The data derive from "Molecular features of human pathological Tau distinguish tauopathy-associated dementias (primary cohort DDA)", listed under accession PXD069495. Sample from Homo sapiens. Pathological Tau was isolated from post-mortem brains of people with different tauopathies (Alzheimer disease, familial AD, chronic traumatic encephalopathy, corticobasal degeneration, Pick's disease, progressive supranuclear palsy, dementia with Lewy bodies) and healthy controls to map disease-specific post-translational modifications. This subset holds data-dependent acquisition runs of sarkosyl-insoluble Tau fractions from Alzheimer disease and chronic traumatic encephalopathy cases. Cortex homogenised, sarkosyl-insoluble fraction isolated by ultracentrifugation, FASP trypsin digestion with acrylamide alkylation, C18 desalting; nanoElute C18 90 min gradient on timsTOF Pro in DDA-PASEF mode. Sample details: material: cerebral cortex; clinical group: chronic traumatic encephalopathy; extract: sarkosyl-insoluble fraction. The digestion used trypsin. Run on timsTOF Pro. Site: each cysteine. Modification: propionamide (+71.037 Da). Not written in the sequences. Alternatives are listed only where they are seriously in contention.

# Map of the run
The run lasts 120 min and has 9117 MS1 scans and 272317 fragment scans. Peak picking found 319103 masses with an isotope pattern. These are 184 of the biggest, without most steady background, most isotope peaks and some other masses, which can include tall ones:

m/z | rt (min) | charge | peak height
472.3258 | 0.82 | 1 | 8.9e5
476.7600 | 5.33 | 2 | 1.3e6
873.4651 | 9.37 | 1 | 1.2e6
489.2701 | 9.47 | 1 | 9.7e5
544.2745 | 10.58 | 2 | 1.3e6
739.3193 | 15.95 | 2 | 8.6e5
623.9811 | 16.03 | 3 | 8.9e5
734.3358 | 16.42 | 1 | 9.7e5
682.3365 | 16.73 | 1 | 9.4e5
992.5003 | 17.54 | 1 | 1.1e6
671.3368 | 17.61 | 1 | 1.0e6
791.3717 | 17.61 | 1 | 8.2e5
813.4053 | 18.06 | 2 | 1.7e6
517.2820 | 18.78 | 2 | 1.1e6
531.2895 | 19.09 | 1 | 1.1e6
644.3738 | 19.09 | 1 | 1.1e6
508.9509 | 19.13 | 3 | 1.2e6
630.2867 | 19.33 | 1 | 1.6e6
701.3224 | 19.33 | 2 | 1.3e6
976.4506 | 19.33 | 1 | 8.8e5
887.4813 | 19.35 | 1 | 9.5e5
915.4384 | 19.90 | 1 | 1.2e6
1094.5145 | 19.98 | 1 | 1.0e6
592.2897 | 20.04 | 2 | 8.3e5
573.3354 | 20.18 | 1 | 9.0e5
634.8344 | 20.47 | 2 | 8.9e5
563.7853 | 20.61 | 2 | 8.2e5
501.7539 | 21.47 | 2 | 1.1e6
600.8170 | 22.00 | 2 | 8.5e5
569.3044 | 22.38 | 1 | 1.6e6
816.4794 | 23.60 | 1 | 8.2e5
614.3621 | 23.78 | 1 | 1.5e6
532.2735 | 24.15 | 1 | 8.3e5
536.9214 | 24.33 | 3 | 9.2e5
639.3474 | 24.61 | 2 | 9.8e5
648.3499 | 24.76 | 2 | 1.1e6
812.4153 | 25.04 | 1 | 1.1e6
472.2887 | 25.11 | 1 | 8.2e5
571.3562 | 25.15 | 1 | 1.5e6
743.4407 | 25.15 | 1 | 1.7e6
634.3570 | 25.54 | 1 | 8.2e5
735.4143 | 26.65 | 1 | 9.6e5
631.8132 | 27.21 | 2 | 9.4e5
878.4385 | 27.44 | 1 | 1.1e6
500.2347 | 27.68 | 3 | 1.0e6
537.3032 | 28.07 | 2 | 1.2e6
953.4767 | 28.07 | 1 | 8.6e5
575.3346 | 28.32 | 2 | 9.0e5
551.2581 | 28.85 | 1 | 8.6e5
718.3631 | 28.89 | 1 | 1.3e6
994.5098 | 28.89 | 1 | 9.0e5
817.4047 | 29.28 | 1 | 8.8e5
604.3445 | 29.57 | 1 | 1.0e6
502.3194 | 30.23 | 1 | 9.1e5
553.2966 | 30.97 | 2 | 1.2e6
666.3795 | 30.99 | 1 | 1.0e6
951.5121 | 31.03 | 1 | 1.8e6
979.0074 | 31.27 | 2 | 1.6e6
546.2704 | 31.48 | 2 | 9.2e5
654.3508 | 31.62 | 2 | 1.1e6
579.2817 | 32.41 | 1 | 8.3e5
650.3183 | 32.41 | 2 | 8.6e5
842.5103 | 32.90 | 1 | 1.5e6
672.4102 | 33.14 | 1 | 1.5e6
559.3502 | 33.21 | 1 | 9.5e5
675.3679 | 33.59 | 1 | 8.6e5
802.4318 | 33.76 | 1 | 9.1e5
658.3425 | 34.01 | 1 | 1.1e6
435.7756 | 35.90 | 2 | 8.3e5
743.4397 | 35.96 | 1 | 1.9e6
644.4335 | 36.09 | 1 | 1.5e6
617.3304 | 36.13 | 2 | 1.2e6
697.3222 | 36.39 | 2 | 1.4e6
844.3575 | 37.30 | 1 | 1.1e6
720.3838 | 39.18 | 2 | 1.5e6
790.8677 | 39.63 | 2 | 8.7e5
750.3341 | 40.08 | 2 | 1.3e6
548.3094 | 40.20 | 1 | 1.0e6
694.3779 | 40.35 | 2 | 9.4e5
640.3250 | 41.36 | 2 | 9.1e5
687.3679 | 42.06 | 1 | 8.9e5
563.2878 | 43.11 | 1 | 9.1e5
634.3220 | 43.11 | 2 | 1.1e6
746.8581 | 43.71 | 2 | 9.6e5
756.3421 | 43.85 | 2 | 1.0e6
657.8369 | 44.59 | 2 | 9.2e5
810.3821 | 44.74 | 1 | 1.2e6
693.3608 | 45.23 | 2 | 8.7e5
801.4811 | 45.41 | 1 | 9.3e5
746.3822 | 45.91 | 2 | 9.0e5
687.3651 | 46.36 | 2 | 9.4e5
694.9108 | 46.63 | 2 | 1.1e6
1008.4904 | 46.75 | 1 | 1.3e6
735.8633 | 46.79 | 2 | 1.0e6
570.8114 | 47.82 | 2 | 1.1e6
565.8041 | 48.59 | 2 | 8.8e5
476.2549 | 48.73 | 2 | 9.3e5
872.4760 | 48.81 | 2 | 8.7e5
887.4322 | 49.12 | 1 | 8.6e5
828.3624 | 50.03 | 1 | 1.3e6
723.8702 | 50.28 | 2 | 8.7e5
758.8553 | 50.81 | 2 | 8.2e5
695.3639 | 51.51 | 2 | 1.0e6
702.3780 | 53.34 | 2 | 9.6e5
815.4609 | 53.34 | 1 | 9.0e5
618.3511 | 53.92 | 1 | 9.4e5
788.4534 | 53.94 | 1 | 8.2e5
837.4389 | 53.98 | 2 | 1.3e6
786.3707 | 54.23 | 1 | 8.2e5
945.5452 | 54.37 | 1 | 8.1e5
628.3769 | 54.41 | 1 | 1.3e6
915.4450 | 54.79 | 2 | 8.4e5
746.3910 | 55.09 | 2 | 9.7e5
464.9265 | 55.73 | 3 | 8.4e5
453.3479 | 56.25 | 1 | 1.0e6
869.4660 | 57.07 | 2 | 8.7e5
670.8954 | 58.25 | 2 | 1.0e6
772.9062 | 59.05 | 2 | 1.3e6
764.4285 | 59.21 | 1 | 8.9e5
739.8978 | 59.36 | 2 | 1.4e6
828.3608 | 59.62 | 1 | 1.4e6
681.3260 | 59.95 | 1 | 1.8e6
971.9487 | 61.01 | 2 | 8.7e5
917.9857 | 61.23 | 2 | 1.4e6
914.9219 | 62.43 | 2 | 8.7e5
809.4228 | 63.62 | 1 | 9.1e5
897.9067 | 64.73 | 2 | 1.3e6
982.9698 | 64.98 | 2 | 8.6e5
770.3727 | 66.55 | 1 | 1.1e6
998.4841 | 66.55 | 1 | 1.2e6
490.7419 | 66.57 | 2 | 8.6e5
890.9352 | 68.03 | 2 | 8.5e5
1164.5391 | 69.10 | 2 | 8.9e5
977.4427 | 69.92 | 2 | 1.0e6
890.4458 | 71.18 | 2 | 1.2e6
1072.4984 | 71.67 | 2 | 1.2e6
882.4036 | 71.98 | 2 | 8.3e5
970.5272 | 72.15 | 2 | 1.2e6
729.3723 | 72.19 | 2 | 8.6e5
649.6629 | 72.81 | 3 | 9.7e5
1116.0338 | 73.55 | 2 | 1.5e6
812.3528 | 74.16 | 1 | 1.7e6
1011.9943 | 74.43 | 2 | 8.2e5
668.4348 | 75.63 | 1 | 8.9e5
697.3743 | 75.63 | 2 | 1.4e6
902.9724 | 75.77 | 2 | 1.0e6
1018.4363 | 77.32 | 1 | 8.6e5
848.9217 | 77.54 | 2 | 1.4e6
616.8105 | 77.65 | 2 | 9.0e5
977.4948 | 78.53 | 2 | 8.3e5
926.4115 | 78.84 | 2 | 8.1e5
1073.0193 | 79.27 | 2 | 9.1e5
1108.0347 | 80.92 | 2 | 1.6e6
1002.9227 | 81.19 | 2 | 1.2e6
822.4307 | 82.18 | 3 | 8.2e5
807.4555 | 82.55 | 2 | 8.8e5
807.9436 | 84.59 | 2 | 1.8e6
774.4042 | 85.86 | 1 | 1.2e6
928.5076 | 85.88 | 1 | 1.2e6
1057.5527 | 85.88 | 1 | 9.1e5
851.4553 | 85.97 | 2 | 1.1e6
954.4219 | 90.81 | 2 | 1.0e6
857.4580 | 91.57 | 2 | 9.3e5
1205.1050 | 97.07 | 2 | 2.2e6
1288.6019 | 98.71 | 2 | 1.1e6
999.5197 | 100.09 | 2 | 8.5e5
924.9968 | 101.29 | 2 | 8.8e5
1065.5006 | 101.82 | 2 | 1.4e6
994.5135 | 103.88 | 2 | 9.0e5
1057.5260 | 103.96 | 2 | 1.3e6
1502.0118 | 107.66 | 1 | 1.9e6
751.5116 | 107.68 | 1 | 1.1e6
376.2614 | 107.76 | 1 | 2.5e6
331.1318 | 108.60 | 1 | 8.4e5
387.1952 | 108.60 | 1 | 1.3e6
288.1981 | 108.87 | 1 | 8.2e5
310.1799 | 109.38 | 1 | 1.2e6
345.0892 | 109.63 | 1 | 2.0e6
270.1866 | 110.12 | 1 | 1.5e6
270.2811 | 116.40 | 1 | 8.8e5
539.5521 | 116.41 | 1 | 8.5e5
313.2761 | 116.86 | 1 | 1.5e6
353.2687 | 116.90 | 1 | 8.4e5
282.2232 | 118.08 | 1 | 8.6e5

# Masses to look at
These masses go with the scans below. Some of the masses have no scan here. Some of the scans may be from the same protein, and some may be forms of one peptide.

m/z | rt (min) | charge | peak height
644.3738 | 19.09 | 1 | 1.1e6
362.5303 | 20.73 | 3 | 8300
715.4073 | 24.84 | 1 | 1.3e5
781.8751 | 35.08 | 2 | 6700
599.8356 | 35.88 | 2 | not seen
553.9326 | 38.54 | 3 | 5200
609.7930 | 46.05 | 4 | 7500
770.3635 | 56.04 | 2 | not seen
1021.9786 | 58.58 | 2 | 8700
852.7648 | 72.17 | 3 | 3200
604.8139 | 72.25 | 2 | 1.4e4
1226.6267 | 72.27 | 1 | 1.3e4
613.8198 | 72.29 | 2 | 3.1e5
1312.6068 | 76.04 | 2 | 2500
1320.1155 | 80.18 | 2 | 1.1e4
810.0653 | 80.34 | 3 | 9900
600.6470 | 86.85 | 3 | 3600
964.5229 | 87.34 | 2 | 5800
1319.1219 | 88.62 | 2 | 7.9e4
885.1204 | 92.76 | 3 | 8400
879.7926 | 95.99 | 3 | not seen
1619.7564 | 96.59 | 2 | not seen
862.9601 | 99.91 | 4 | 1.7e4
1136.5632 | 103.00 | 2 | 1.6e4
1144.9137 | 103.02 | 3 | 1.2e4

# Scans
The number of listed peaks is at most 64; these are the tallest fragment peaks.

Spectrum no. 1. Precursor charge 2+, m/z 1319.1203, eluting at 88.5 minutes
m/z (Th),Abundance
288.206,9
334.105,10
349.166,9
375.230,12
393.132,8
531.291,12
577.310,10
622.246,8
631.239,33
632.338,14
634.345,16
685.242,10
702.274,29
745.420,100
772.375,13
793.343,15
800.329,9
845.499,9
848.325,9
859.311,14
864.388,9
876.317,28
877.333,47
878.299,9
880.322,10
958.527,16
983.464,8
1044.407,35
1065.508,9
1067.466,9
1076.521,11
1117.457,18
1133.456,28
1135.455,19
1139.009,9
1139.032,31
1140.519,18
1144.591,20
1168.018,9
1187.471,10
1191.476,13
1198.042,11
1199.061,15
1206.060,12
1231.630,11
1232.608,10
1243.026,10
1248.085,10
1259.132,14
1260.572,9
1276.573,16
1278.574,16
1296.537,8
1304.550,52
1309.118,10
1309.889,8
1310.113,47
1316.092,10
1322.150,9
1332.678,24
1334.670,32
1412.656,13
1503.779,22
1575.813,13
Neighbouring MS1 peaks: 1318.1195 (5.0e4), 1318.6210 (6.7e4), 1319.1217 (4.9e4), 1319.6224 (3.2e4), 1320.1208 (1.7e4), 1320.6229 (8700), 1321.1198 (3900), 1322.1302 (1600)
Peptide: LNED[Methyl]M[Oxidation]ACSVAGITSDANVLTNELR [very low]; alternatively LNE[Methyl]DM[Oxidation]ACSVAGITSDANVLTNELR [very low]
Same sequence; the site is what is uncertain.
Protein: Proteasome subunit alpha type-4 (PSMA4, P25789), if the peptide is right
Explained peaks, assuming the first: 288.206 y2 | 531.291 y4 | 632.338 y5 | 745.420 y6 | 958.527 y8 | 1076.521 y20²⁺ | 1117.457 b10-H2O | 1144.591 y10 | 1231.630 y11 | 1310.113 p-H2O²⁺ | 1332.678 y12

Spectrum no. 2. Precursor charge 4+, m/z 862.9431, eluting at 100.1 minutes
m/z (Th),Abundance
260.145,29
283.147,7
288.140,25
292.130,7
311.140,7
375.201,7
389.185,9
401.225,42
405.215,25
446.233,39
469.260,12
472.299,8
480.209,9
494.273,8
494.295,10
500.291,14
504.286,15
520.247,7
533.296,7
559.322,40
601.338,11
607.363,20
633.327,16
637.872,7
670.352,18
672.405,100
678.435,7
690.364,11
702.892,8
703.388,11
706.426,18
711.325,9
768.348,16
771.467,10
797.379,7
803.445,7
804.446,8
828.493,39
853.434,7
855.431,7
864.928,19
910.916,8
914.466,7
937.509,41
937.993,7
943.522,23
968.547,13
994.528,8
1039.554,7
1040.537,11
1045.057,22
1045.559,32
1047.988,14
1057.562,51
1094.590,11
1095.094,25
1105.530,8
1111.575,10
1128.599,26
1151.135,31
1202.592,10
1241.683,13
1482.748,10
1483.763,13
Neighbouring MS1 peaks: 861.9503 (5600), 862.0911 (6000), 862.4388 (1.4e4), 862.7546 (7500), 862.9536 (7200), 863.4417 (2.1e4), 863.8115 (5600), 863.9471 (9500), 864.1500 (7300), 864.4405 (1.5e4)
Peptide: LYQVEYAM[Oxidation]EAIGHAGTCLGILANDGVLLAAER [high]
Protein: Proteasome subunit alpha type-4 (PSMA4, P25789)
Explained peaks: 260.145 int(CL-CO) | 288.140 int(CL) | 292.130 int(YQ) | 375.201 y3 | 389.185 int(TCL) | 405.215 b3 | 446.233 y4 | 504.286 b4 | 559.322 y5 | 633.327 b5 | 672.405 y6 | 771.467 y7 | 828.493 y8 | 943.522 y9 | 1039.554 y10-H2O | 1040.537 y10-NH3 | 1047.988 b19²⁺ | 1057.562 y10 | 1111.575 y11-NH3 | 1128.599 y11 | 1241.683 y12

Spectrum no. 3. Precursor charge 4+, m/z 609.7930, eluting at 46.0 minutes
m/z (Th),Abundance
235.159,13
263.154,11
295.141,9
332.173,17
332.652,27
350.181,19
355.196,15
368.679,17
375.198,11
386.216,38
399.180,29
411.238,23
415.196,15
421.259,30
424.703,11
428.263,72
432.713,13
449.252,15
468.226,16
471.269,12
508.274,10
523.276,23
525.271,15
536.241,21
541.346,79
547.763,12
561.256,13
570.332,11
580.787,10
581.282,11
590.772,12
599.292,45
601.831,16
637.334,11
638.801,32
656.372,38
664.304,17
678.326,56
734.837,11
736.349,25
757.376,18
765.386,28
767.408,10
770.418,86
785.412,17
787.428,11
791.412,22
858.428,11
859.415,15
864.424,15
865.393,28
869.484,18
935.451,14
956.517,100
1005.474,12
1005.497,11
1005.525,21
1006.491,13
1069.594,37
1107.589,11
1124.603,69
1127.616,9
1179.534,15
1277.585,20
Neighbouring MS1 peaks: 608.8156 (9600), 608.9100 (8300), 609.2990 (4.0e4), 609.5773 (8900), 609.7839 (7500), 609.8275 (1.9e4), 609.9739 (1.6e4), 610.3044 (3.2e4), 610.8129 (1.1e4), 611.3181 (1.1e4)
Peptide: HNFHQLSAPQPCFTFSHPNR [very high]
Protein: Protein arginine N-methyltransferase 5 (PRMT5, O14744)
Explained peaks: 332.652 b5²⁺ | 386.216 y3 | 399.180 b3 | 432.713 b7²⁺ | 468.226 b8²⁺ | 523.276 y4 | 536.241 b4 | 580.787 b10²⁺ | 638.801 y10²⁺ | 664.304 b5 | 757.376 y6 | 858.428 y7 | 864.424 b7 | 935.451 b8 | 1005.497 y8 | 1179.534 y9

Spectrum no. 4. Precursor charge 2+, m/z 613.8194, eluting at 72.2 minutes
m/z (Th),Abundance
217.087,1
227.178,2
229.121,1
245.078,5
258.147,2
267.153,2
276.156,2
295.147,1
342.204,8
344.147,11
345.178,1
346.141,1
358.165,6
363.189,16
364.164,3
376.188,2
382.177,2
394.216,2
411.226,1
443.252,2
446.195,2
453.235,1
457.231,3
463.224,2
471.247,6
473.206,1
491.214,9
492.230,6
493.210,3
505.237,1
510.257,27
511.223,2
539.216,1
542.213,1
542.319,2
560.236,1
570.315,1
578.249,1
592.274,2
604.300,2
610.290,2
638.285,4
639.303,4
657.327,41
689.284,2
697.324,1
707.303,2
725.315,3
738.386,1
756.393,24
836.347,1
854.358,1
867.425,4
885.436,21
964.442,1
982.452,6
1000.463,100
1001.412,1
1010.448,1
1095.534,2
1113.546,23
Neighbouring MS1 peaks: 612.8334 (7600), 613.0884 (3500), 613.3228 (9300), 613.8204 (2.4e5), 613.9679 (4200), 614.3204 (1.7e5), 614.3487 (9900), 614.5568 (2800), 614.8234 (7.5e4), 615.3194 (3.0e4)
Peptide: LLDEVFFSEK [very high]
Protein: Proteasome subunit alpha type-4 (PSMA4, P25789)
Explained peaks: 227.178 b2 | 229.121 int(LD) | 245.078 int(DE) | 258.147 y2-H2O | 276.156 y2 | 295.147 int(FF) | 342.204 b3 | 344.147 int(DEV) | 345.178 y3-H2O | 358.165 int(LDE) | 363.189 y3 | 364.164 int(FFS-H2O) | 376.188 int(EVF) | 382.177 int(FFS) | 394.216 int(VFF) | 443.252 a4 | 453.235 b4-H2O | 457.231 int(LDEV) | 471.247 b4 | 491.214 int(DEVF) | 510.257 y4 | 511.223 int(FFSE) | 542.319 a5 | 570.315 b5 | 657.327 y5 | 738.386 y6-H2O | 756.393 y6 | 867.425 y7-H2O | 885.436 y7 | 982.452 y8-H2O | 1000.463 y8 | 1095.534 y9-H2O | 1113.546 y9

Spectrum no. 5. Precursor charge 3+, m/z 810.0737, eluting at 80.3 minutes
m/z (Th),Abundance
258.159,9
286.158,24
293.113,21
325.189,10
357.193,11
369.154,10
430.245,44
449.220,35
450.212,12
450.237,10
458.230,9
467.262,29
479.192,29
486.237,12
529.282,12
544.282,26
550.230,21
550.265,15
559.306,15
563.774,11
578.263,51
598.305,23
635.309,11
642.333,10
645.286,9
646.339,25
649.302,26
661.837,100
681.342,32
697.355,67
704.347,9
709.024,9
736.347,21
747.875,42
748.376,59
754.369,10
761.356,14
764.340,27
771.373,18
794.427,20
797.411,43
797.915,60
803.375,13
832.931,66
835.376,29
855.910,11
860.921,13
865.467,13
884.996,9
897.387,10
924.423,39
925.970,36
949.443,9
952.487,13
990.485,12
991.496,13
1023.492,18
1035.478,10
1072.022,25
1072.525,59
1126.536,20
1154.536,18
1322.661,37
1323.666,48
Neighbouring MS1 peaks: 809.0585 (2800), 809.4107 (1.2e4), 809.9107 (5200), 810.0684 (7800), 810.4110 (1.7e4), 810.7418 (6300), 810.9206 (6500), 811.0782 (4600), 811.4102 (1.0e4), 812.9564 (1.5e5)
Peptide: VWYEWAVTAPVCSAIHNPTGR [very high]
Protein: Protein arginine N-methyltransferase 5 (PRMT5, O14744)
Explained peaks: 258.159 a2 | 286.158 b2 | 293.113 int(YE) | 357.193 int(WAV) | 430.245 y4 | 449.220 b3 | 450.212 int(HNPT) | 479.192 int(WYE) | 486.237 int(EWAV) | 544.282 y5 | 550.230 int(YEWA) | 550.265 a4 | 563.774 y10²⁺ | 578.263 b4 | 661.837 y12²⁺ | 681.342 y6 | 697.355 y13²⁺ | 736.347 a5 | 747.875 y14²⁺ | 748.376 y14²⁺+i | 764.340 b5 | 794.427 y7 | 797.411 y15²⁺ | 797.915 y15²⁺+i | 832.931 y16²⁺ | 835.376 b6 | 865.467 y8 | 925.970 y17²⁺ | 952.487 y9 | 990.485 y18²⁺ | 1035.478 b8 | 1072.022 y19²⁺ | 1072.525 y19²⁺+i | 1126.536 y10 | 1322.661 y12 | 1323.666 y12+i

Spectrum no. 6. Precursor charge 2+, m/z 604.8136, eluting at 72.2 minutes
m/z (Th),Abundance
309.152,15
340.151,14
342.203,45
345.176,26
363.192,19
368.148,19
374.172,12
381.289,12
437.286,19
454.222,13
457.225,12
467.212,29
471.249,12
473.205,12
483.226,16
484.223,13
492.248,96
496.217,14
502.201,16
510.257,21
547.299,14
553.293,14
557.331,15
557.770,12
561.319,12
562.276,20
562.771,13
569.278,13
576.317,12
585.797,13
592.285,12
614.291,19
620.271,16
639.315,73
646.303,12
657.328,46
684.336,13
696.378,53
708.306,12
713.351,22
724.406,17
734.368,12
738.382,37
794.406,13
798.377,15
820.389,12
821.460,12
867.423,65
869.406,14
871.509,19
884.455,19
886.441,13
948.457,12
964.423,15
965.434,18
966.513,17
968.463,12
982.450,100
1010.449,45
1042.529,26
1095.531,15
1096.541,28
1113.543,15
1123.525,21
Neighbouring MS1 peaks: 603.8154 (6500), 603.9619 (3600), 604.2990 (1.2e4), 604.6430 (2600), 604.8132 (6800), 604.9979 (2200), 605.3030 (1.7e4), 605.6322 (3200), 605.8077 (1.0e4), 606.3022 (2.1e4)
Peptide: unidentified

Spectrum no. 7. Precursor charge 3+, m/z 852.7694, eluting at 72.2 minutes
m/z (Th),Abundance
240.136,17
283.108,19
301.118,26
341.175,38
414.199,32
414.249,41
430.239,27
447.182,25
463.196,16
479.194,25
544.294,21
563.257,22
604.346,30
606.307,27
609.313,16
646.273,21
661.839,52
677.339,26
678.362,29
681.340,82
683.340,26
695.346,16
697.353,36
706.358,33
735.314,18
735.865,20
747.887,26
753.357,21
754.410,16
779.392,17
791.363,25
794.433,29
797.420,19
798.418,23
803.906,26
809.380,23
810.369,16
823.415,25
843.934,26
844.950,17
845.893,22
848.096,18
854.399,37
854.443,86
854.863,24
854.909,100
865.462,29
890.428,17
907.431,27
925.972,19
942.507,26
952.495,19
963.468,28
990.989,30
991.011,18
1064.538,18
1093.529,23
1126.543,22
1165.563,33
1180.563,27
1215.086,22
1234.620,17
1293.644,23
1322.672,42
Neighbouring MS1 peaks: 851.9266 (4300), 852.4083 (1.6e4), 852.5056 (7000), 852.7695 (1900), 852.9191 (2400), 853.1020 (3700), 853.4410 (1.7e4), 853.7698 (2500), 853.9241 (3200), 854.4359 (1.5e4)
Relative to scan 5, this peptide measures about 128.09 Da heavier. Recurring here: scan 5's y9, y10, y12, y12²⁺, y13²⁺, y14²⁺, y15²⁺ and y17²⁺. Moved by the same mass: that scan's b2 to 414.249 (b3 here), b4 to 706.358 (b5 here), b6 to 963.468 (b7 here).
Peptide: KVWYEWAVTAPVCSAIHNPTGR [very high]
Protein: Protein arginine N-methyltransferase 5 (PRMT5, O14744)
Explained peaks: 341.175 y6²⁺ | 414.249 b3 | 430.239 y4 | 479.194 int(WYE) | 544.294 y5 | 609.313 b10-NH3²⁺ | 661.839 y12²⁺ | 678.362 a5 | 681.340 y6 | 697.353 y13²⁺ | 706.358 b5 | 747.887 y14²⁺ | 794.433 y7 | 797.420 y15²⁺ | 865.462 y8 | 925.972 y17²⁺ | 952.495 y9 | 963.468 b7 | 1126.543 y10 | 1234.620 b10 | 1322.672 y12

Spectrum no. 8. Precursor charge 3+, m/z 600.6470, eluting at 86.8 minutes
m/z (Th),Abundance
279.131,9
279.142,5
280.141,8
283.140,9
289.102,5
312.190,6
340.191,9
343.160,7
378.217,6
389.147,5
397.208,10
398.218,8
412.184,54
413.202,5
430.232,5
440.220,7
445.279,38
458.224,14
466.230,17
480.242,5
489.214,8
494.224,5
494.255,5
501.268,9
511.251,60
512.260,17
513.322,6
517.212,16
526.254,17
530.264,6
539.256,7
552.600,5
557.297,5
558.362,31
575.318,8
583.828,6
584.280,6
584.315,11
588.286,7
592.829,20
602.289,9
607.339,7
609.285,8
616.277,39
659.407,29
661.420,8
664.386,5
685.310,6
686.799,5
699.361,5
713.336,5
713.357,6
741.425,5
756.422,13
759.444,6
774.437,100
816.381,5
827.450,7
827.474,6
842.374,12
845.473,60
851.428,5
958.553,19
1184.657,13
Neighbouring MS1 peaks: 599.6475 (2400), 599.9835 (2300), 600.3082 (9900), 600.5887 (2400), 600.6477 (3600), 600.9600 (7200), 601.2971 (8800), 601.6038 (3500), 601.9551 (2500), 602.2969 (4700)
Peptide: DLNCVPEIADTLGAVAK [very high]
Protein: Protein arginine N-methyltransferase 5 (PRMT5, O14744)
Explained peaks: 343.160 b3 | 445.279 y5 | 489.214 a4 | 517.212 b4 | 526.254 int(PEIAD) | 558.362 y6 | 583.828 y12-H2O²⁺ | 584.315 y12-NH3²⁺ | 588.286 a5 | 592.829 y12²⁺ | 616.277 b5 | 659.407 y7 | 713.336 b6 | 756.422 y8-H2O | 774.437 y8 | 827.450 y9-H2O | 842.374 b7 | 845.473 y9 | 958.553 y10 | 1184.657 y12

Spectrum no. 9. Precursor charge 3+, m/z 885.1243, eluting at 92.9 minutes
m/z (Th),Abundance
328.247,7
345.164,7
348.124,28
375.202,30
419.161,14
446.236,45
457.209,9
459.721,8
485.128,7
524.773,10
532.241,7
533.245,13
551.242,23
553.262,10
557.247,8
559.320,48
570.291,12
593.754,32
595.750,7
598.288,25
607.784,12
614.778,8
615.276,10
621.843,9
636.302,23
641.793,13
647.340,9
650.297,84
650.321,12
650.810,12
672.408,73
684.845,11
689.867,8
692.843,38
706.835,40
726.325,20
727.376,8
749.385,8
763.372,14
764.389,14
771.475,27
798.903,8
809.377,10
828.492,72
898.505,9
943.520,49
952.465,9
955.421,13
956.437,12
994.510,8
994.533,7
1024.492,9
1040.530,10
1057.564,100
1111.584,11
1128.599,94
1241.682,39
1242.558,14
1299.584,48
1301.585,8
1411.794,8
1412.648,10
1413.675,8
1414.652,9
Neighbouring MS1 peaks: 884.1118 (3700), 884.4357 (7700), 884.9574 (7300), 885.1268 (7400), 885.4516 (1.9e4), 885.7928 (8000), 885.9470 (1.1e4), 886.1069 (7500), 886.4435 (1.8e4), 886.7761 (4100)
Relative to scan 2, the neutral mass is about 795.39 Da lighter. Recurring here: that scan's y5, y6, y7, y8, y9, y10, y11 and y12. Shifted by that mass, divided by the ion's charge: scan 2's b19²⁺ to 650.297 (b13²⁺ here).
Peptide: AM[Oxidation]EAIGHAGTCLGILANDGVLLAAER [very high]
Protein: Proteasome subunit alpha type-4 (PSMA4, P25789)
Explained peaks: 348.124 b3 | 375.202 y3 | 419.161 b4 | 446.236 y4 | 532.241 b5 | 559.320 y5 | 650.297 b13²⁺ | 672.408 y6 | 706.835 b14²⁺ | 726.325 b7 | 763.372 b15²⁺ | 771.475 y7 | 798.903 b16²⁺ | 828.492 y8 | 943.520 y9 | 955.421 b10 | 1040.530 y10-NH3 | 1057.564 y10 | 1111.584 y11-NH3 | 1128.599 y11 | 1241.682 y12 | 1242.558 b12 | 1299.584 b13 | 1411.794 y14 | 1412.648 b14

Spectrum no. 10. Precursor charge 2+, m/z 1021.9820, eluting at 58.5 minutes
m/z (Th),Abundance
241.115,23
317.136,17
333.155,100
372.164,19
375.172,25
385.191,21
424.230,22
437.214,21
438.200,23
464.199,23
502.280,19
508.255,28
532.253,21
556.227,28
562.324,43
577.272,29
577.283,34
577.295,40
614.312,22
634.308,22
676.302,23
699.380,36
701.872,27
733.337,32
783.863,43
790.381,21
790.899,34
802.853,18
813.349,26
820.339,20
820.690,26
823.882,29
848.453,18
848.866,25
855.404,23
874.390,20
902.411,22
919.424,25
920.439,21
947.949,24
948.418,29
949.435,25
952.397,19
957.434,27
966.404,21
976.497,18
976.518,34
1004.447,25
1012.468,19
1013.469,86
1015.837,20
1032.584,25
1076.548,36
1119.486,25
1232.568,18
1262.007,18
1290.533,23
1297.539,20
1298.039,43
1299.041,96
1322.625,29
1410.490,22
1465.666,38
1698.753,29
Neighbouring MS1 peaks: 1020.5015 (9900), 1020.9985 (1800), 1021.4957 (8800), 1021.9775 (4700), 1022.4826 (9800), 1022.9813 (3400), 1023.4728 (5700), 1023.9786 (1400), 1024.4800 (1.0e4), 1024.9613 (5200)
Peptide: no peptide assigned
Seems to contain ions of: FGQMLGSNMTEFHSQISK [z=2] - 333.155 b3 | 464.199 b4 | 577.283 b5 | 699.380 y6 | 1465.666 y13

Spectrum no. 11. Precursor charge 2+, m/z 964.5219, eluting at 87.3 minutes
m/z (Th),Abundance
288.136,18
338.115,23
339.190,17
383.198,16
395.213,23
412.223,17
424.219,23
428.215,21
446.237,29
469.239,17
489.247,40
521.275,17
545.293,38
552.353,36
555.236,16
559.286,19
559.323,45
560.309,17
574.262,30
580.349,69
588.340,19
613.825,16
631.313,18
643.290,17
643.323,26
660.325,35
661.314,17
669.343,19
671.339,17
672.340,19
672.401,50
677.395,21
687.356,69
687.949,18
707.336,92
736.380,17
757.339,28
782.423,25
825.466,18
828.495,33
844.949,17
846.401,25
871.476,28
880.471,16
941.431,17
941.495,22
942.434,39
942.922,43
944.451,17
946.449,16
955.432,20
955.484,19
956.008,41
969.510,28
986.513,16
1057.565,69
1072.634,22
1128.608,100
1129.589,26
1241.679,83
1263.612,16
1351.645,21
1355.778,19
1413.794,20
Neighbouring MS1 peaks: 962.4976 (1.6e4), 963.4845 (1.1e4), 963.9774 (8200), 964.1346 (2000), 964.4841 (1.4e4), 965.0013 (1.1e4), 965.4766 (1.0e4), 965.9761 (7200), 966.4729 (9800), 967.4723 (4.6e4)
Against scan 9, this peptide measures about 725.32 Da lighter. Shared peaks include scan 9's y4, y5, y6, y8, y10, y11 and y12. Shifted by that mass: scan 9's b13 to 574.262 (b6 here).
Peptide: AGTCLGILANDGVLLAAER [high]
Protein: Proteasome subunit alpha type-4 (PSMA4, P25789)
Explained peaks: 446.237 y4 | 559.323 y5 | 574.262 b6 | 669.343 b7-H2O | 672.401 y6 | 687.356 b7 | 782.423 b8-H2O | 828.495 y8 | 871.476 b9 | 956.008 p-NH3²⁺ | 1057.565 y10 | 1128.608 y11 | 1241.679 y12

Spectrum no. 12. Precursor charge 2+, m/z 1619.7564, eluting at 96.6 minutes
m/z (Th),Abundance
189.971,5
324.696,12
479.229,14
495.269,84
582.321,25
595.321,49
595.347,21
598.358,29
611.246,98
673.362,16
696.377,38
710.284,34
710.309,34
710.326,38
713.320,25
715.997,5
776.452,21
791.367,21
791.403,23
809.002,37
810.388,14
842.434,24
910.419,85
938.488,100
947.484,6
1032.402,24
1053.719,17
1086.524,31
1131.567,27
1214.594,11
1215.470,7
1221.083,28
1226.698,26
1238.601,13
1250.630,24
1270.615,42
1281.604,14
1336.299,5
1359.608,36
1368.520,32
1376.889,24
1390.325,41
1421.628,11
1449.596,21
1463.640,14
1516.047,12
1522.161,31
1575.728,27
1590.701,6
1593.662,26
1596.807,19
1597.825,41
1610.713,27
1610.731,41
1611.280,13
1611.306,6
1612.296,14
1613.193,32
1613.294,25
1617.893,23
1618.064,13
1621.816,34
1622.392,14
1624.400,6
Peptide: NPNAVVTLENWQFEEWGSQVTVVSSDM[Oxidation]R [high]
Protein: Protein arginine N-methyltransferase 5 (PRMT5, O14744)
Explained peaks: 479.229 b5-NH3 | 582.321 int(PNAVVT) | 595.321 b6 | 611.246 y5 | 696.377 b7 | 710.309 y6 | 791.367 y7-H2O | 910.419 y8 | 938.488 b9 | 1238.601 b11 | 1281.604 y12 | 1610.731 p-H2O²⁺

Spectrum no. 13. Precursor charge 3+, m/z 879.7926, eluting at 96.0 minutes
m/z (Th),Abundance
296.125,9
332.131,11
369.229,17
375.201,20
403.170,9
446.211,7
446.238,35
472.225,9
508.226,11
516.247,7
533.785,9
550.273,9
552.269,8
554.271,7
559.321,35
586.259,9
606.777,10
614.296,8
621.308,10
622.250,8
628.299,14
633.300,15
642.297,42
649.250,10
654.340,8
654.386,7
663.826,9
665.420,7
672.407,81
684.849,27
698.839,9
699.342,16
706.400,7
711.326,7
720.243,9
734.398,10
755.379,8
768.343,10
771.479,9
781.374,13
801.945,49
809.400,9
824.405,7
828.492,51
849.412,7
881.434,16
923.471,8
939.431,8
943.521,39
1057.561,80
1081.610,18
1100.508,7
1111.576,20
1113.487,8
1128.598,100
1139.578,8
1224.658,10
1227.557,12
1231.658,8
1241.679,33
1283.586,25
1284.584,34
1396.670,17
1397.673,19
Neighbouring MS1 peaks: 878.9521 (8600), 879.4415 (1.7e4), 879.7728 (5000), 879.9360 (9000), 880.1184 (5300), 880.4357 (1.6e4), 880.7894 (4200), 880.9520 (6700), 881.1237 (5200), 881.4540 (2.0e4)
Against scan 9, the neutral mass is about 16.00 Da lighter. The peaks in common include scan 9's y5, y6, y7, y8, y9, y10, y11 and y12. Shifted by that mass: that scan's b3 to 332.131, b4 to 403.170, b5 to 516.247, b10 to 939.431, b13 to 1283.586.
Peptide: AMEAIGHAGTCLGILANDGVLLAAER [very high]
Protein: Proteasome subunit alpha type-4 (PSMA4, P25789)
Explained peaks: 332.131 b3 | 375.201 y3 | 403.170 b4 | 446.238 y4 | 516.247 b5 | 559.321 y5 | 633.300 b13-H2O²⁺ | 642.297 b13²⁺ | 654.386 y6-H2O | 672.407 y6 | 698.839 b14²⁺ | 706.400 y14²⁺ | 755.379 b15²⁺ | 771.479 y7 | 781.374 b8 | 828.492 y8 | 939.431 b10 | 943.521 y9 | 1057.561 y10 | 1111.576 y11-NH3 | 1113.487 b11 | 1128.598 y11 | 1224.658 y12-NH3 | 1241.679 y12 | 1283.586 b13 | 1284.584 b13+i | 1396.670 b14 | 1397.673 b14+i

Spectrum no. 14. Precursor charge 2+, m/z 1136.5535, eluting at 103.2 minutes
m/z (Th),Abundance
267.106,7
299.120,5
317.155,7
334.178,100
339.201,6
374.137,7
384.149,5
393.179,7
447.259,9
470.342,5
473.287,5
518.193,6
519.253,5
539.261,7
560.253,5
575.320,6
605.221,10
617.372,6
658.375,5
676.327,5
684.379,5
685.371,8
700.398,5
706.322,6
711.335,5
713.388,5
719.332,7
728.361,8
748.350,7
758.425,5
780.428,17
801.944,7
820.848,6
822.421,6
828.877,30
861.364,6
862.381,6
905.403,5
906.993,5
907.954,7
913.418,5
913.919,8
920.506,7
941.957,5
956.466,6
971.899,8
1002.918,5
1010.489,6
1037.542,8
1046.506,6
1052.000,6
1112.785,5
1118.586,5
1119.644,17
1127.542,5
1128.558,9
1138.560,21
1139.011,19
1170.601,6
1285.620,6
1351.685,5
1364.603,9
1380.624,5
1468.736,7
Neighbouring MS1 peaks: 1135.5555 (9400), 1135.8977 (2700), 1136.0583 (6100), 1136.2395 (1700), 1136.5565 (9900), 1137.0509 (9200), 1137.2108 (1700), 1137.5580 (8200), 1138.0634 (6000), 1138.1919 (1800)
Peptide: NSEAAM[Oxidation]LQELNFGAYLGLPAF [moderate]
Protein: Protein arginine N-methyltransferase 5 (PRMT5, O14744), if the peptide is right
Explained peaks: 334.178 y3 | 339.201 int(GLPA) | 384.149 b4-H2O | 447.259 y4 | 617.372 y6 | 780.428 y7 | 861.364 b8 | 1127.542 p-H2O²⁺ | 1364.603 b12

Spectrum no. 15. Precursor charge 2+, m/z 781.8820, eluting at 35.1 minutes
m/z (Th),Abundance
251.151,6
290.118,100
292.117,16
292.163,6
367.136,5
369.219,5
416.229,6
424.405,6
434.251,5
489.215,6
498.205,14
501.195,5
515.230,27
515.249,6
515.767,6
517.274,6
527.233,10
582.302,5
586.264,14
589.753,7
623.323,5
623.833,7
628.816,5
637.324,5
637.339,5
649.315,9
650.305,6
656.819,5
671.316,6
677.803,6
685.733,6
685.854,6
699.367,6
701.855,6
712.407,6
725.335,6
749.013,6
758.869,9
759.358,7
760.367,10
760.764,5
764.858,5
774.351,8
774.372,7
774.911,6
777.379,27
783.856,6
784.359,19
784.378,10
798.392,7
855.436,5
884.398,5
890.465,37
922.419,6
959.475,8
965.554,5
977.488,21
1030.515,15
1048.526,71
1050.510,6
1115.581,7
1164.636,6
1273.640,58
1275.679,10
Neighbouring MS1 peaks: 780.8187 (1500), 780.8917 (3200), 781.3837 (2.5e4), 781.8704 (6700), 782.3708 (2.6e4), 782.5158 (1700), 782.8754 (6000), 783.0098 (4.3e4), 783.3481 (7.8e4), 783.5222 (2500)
Peptide: LHNFHQLSAPQPC [very high]
Protein: Protein arginine N-methyltransferase 5 (PRMT5, O14744)
Explained peaks: 251.151 b2 | 290.118 y2 | 498.205 y4-NH3 | 515.230 y4 | 515.767 b9-H2O²⁺ | 527.233 int(NFHQ) | 586.264 y5 | 628.816 b11-NH3²⁺ | 637.324 b11²⁺ | 649.315 b5 | 656.819 y11²⁺ | 685.854 b12²⁺ | 725.335 y12²⁺ | 759.358 b6-H2O | 760.367 b6-NH3 | 777.379 b6 | 890.465 b7 | 959.475 b8-H2O | 977.488 b8 | 1030.515 b9-H2O | 1048.526 b9 | 1273.640 b11

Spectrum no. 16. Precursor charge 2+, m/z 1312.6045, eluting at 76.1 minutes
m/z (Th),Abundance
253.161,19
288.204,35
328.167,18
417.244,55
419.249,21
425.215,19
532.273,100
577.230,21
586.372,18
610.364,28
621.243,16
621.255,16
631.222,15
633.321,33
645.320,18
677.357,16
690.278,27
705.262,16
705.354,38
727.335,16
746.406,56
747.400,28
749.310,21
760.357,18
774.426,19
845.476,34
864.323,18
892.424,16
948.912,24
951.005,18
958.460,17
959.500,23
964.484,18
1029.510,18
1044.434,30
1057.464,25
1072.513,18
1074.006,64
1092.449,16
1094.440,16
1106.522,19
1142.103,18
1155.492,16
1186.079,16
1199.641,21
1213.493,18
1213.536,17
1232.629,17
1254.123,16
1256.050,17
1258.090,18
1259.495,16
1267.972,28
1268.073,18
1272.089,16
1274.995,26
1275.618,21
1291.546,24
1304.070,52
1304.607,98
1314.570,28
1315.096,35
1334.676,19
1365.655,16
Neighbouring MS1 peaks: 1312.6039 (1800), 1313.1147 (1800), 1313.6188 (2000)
Peptide: LNEDM[Oxidation]ACSVAGITSDANVLTN[Deamidated]ELR [very high]
Protein: Proteasome subunit alpha type-4 (PSMA4, P25789)
Explained peaks: 288.204 y2 | 417.244 y3 | 532.273 y4 | 633.321 y5 | 690.278 b6 | 746.406 y6 | 845.476 y7 | 864.323 b7 | 959.500 y8 | 1057.464 b10-CH4SO | 1232.629 y11 | 1291.546 b12

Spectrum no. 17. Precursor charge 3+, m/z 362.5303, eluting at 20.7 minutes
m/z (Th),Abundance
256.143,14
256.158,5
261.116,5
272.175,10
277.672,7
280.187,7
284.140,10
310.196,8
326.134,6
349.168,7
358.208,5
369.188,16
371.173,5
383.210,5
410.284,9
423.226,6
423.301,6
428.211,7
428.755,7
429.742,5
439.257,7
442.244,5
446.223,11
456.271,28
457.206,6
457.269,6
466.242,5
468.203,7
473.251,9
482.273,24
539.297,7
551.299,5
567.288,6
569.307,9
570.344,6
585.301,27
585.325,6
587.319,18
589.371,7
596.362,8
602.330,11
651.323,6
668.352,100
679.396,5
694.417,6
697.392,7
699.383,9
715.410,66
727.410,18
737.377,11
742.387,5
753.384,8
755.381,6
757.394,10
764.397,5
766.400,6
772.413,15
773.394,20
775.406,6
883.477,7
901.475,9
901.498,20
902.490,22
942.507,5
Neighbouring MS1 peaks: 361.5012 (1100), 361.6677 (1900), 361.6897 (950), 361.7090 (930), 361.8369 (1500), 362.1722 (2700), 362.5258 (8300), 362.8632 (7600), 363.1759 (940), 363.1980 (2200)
Peptide: SPWIRPDSK [very high]
Protein: Protein arginine N-methyltransferase 5 (PRMT5, O14744)
Explained peaks: 349.168 y3 | 358.208 y6²⁺ | 369.188 int(RPD) | 371.173 b3 | 428.211 y4-H2O | 442.244 y7-H2O²⁺ | 446.223 y4 | 456.271 int(WIR) | 466.242 b4-H2O | 482.273 int(IRPD) | 585.301 y5-NH3 | 602.330 y5 | 697.392 y6-H2O | 715.410 y6 | 883.477 y7-H2O | 901.498 y7

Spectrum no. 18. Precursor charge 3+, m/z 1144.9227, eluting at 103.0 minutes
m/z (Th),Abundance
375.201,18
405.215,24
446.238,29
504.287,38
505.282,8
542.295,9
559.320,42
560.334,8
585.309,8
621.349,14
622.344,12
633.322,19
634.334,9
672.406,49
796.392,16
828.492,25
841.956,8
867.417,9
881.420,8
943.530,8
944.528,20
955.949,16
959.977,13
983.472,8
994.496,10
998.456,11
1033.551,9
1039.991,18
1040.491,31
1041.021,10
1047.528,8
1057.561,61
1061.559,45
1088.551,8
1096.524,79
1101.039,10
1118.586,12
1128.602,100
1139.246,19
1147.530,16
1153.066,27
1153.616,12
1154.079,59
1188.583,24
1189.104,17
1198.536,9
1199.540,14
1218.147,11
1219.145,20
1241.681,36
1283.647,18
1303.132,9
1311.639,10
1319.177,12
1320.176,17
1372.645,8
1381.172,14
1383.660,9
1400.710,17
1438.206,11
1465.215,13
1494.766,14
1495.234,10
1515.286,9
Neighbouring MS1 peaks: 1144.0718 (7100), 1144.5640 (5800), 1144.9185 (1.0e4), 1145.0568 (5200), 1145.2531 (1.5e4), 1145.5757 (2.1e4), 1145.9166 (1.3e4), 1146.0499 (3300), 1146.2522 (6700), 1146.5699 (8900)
Compared with scan 2, this peptide measures about 16.00 Da lighter. The peaks in common include scan 2's y4, y5, y6, y8, y9, y10, y11 and y12. Shifted by that mass, divided by the ion's charge: scan 2's b19²⁺ to 1039.991.
Peptide: LYQVEYAMEAIGHAGTCLGILANDGVLLAAER [very high]
Protein: Proteasome subunit alpha type-4 (PSMA4, P25789)
Explained peaks: 375.201 y3 | 405.215 b3 | 446.238 y4 | 504.287 b4 | 542.295 y5-NH3 | 559.320 y5 | 621.349 y12²⁺ | 633.322 b5 | 672.406 y6 | 796.392 b6 | 828.492 y8 | 867.417 b7 | 943.530 y9 | 998.456 b8 | 1039.991 b19²⁺ | 1040.491 b19²⁺+i | 1057.561 y10 | 1061.559 y21²⁺ | 1096.524 b20²⁺ | 1128.602 y11 | 1139.246 p-NH3³⁺ | 1153.066 b21²⁺ | 1153.616 y23²⁺ | 1188.583 b22²⁺ | 1198.536 b10 | 1218.147 y24²⁺ | 1241.681 y12 | 1283.647 y25²⁺ | 1303.132 b24²⁺ | 1311.639 b11 | 1319.177 y26²⁺ | 1372.645 b26-NH3²⁺ | 1381.172 b26²⁺ | 1400.710 y27²⁺ | 1465.215 y28²⁺

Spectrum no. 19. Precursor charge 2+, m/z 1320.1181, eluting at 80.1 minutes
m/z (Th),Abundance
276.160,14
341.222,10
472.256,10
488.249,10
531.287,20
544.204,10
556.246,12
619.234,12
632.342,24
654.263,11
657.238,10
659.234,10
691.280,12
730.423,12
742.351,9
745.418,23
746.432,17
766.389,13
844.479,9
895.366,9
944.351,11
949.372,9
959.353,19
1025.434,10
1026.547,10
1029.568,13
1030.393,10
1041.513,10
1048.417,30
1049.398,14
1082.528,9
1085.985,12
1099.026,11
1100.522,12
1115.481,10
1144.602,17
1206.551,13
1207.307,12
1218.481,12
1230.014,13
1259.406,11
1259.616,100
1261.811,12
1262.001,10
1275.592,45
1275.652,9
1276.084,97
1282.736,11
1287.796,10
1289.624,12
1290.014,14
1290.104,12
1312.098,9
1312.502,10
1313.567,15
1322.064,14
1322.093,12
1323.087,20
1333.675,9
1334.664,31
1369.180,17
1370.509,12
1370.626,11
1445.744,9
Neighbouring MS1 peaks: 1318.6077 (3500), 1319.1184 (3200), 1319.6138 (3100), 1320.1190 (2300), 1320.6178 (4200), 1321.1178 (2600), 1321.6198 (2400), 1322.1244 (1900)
Peptide: LNEDM[Dioxidation]ACSVAGITSDANVLTNELR [very low]
Protein: Proteasome subunit alpha type-4 (PSMA4, P25789), if the peptide is right
Explained peaks: 531.287 y4 | 632.342 y5 | 745.418 y6 | 844.479 y7 | 1029.568 y9 | 1048.417 b9-H2O | 1049.398 b9-NH3 | 1144.602 y10 | 1206.551 y22²⁺ | 1445.744 y13

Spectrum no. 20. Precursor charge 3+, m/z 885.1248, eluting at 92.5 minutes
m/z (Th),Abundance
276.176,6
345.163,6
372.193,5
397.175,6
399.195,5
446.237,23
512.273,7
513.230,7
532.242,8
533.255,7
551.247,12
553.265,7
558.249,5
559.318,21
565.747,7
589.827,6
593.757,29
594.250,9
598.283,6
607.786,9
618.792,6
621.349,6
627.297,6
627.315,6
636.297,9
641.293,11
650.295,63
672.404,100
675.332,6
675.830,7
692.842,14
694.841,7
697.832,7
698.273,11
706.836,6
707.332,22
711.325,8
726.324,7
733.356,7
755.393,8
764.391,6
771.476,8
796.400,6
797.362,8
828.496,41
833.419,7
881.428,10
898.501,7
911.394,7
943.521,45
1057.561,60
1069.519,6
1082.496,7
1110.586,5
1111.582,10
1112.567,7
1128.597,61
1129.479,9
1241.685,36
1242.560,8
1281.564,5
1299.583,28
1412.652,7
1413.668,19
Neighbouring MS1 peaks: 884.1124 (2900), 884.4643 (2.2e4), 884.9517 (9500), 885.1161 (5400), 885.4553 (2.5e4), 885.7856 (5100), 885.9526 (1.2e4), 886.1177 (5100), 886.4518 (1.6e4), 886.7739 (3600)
The same precursor as scan 9 and at about the same time. The peaks in common include that scan's y5, y6, y7, y8, y9, y10, y11 and y12.
Peptide: AM[Oxidation]EAIGHAGTCLGILANDGVLLAAER [very high]
Protein: Proteasome subunit alpha type-4 (PSMA4, P25789)
Explained peaks: 446.237 y4 | 532.242 b5 | 559.318 y5 | 621.349 y12²⁺ | 641.293 b13-H2O²⁺ | 650.295 b13²⁺ | 672.404 y6 | 697.832 b14-H2O²⁺ | 706.836 b14²⁺ | 726.324 b7 | 771.476 y7 | 797.362 b8 | 828.496 y8 | 943.521 y9 | 1057.561 y10 | 1110.586 y11-H2O | 1111.582 y11-NH3 | 1128.597 y11 | 1129.479 b11 | 1241.685 y12 | 1242.560 b12 | 1281.564 b13-H2O | 1299.583 b13 | 1412.652 b14

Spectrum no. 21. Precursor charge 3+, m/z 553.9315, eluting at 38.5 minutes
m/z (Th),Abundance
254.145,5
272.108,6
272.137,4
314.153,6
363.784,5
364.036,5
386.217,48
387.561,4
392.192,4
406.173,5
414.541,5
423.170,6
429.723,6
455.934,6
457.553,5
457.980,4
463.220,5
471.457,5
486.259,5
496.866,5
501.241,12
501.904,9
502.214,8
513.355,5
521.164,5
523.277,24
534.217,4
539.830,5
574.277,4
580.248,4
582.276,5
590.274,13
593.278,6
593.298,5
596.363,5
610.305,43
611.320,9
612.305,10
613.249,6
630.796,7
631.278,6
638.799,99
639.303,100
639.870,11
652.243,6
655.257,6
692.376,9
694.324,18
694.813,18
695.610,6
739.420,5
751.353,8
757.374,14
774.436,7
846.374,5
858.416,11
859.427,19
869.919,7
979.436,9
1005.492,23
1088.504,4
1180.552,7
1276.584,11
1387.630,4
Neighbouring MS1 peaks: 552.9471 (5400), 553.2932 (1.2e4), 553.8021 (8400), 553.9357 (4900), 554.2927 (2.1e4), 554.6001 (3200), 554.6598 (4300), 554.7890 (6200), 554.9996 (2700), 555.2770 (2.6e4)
Relative to scan 3, this peptide measures about 776.37 Da lighter. The peaks in common include scan 3's y3, y4, y6, y7, y8 and y10²⁺.
Peptide: SAPQPCFTFSHPNR [very high]
Protein: Protein arginine N-methyltransferase 5 (PRMT5, O14744)
Explained peaks: 272.108 int(PC) | 272.137 y2-NH3 | 386.217 y3 | 423.170 int(CFT) | 429.723 y7²⁺ | 501.241 y12³⁺ | 523.277 y4 | 590.274 y9²⁺ | 593.278 y5-NH3 | 610.305 y5 | 638.799 y10²⁺ | 639.303 y10²⁺+i | 694.324 y11-NH3²⁺ | 751.353 y12²⁺ | 757.374 y6 | 858.416 y7 | 1005.492 y8 | 1276.584 y10 | 1387.630 y11-NH3

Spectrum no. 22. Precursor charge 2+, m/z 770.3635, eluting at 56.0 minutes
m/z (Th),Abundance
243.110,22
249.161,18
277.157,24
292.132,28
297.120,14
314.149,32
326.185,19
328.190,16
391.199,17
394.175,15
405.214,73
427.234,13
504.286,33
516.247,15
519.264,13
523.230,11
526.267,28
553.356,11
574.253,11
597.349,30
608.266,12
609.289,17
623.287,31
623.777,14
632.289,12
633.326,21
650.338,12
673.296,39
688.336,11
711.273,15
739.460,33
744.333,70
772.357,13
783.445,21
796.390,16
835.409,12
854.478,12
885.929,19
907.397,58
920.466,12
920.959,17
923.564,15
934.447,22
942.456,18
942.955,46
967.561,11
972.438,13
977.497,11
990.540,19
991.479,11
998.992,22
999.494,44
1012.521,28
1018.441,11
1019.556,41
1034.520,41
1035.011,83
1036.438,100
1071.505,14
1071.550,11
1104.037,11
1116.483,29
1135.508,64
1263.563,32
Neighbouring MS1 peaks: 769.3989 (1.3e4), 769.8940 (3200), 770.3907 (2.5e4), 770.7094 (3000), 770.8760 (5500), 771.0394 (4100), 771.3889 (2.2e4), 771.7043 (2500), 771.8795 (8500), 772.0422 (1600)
Relative to scan 2, the neutral mass is about 1909.03 Da lighter. The peaks in common include that scan's b3, b4 and b5.
Peptide: LYQVEYAM[Oxidation]EAIGH [very high]
Protein: Proteasome subunit alpha type-4 (PSMA4, P25789)
Explained peaks: 249.161 a2 | 277.157 b2 | 292.132 int(YQ) | 326.185 y3 | 391.199 int(YQV) | 405.214 b3 | 504.286 b4 | 526.267 y5 | 623.287 y11-H2O²⁺ | 623.777 y11-NH3²⁺ | 632.289 y11²⁺ | 633.326 b5 | 673.296 y6 | 744.333 y7 | 796.390 b6 | 907.397 y8 | 972.438 y9-CH4SO | 1018.441 y9-H2O | 1036.438 y9 | 1135.508 y10 | 1263.563 y11

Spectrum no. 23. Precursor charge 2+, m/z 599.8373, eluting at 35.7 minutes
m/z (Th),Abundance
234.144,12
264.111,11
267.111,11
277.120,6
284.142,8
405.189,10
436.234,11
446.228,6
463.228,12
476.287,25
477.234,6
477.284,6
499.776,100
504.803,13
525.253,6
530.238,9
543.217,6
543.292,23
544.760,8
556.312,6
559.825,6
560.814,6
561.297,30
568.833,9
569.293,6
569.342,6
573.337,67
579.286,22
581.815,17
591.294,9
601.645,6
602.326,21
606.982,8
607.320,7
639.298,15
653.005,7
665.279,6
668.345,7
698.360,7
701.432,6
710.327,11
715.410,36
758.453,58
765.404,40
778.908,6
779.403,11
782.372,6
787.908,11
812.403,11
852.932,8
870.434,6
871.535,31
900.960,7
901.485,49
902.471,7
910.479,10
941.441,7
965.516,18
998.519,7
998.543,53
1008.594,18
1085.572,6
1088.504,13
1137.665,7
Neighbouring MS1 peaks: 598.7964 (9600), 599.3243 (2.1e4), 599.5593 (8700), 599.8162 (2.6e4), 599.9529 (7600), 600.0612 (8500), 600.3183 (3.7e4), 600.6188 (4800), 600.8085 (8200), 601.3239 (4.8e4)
Relative to scan 17, this peptide measures about 113.09 Da heavier. Shared peaks include that scan's y4, y5, y6 and y7.
Peptide: LSPWIRPDSK [very high]
Protein: Protein arginine N-methyltransferase 5 (PRMT5, O14744)
Explained peaks: 234.144 y2 | 446.228 y4 | 499.776 y8²⁺ | 543.292 y9²⁺ | 602.326 y5 | 715.410 y6 | 765.404 int(PWIRPD) | 901.485 y7 | 965.516 b8 | 998.543 y8 | 1085.572 y9
Probable second peptide in the scan: HVDNIMFENHTVADR [z=3] - 561.297 y5 | 579.286 b5 | 698.360 y6 | 710.327 b6 | 812.403 y7 | 941.441 y8

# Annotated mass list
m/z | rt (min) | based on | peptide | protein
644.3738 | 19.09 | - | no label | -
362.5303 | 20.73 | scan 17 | SPWIRPDSK | PRMT5
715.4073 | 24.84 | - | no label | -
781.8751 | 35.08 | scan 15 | LHNFHQLSAPQPC | PRMT5
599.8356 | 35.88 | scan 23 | LSPWIRPDSK | PRMT5
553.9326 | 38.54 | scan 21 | SAPQPCFTFSHPNR | PRMT5
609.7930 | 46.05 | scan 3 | HNFHQLSAPQPCFTFSHPNR | PRMT5
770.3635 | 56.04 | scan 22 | LYQVEYAM[Oxidation]EAIGH | PSMA4
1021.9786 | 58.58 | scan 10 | no label | -
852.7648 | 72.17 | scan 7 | KVWYEWAVTAPVCSAIHNPTGR | PRMT5
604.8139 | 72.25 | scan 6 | no label | -
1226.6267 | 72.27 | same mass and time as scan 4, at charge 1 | LLDEVFFSEK | PSMA4
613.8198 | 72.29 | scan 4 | LLDEVFFSEK | PSMA4
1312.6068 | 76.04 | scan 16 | LNEDM[Oxidation]ACSVAGITSDANVLTN[Deamidated]ELR | PSMA4
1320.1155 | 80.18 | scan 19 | LNEDM[Dioxidation]ACSVAGITSDANVLTNELR (only a guess) | PSMA4, if the peptide is right
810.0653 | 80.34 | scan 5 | VWYEWAVTAPVCSAIHNPTGR | PRMT5
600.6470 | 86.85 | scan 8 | DLNCVPEIADTLGAVAK | PRMT5
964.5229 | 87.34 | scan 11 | AGTCLGILANDGVLLAAER | PSMA4
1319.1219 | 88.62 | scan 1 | LNED[Methyl]M[Oxidation]ACSVAGITSDANVLTNELR (only a guess) | PSMA4, if the peptide is right
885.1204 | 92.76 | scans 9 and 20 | AM[Oxidation]EAIGHAGTCLGILANDGVLLAAER | PSMA4
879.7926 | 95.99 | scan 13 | AMEAIGHAGTCLGILANDGVLLAAER | PSMA4
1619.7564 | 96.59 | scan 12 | NPNAVVTLENWQFEEWGSQVTVVSSDM[Oxidation]R | PRMT5
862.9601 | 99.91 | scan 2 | LYQVEYAM[Oxidation]EAIGHAGTCLGILANDGVLLAAER | PSMA4
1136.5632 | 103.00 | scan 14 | NSEAAM[Oxidation]LQELNFGAYLGLPAF (uncertain) | PRMT5, if the peptide is right
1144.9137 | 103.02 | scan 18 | LYQVEYAMEAIGHAGTCLGILANDGVLLAAER | PSMA4

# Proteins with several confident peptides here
- Scans 2, 4, 9, 11, 13, 16, 18, 20 and 22: 6 peptides of Proteasome subunit alpha type-4 (PSMA4, P25789). These scans cover residues 18-49, 55-64 and 68-91 of its 261 residues. Scans 1 and 19 may belong here too.
- Scans 3, 5, 7, 8, 12, 15, 17, 21 and 23: 9 peptides of Protein arginine N-methyltransferase 5 (PRMT5, O14744). These scans cover residues 19-35, 86-95, 394-421, 506-526 and 610-631 of its 637 residues. Scan 14 may belong here too.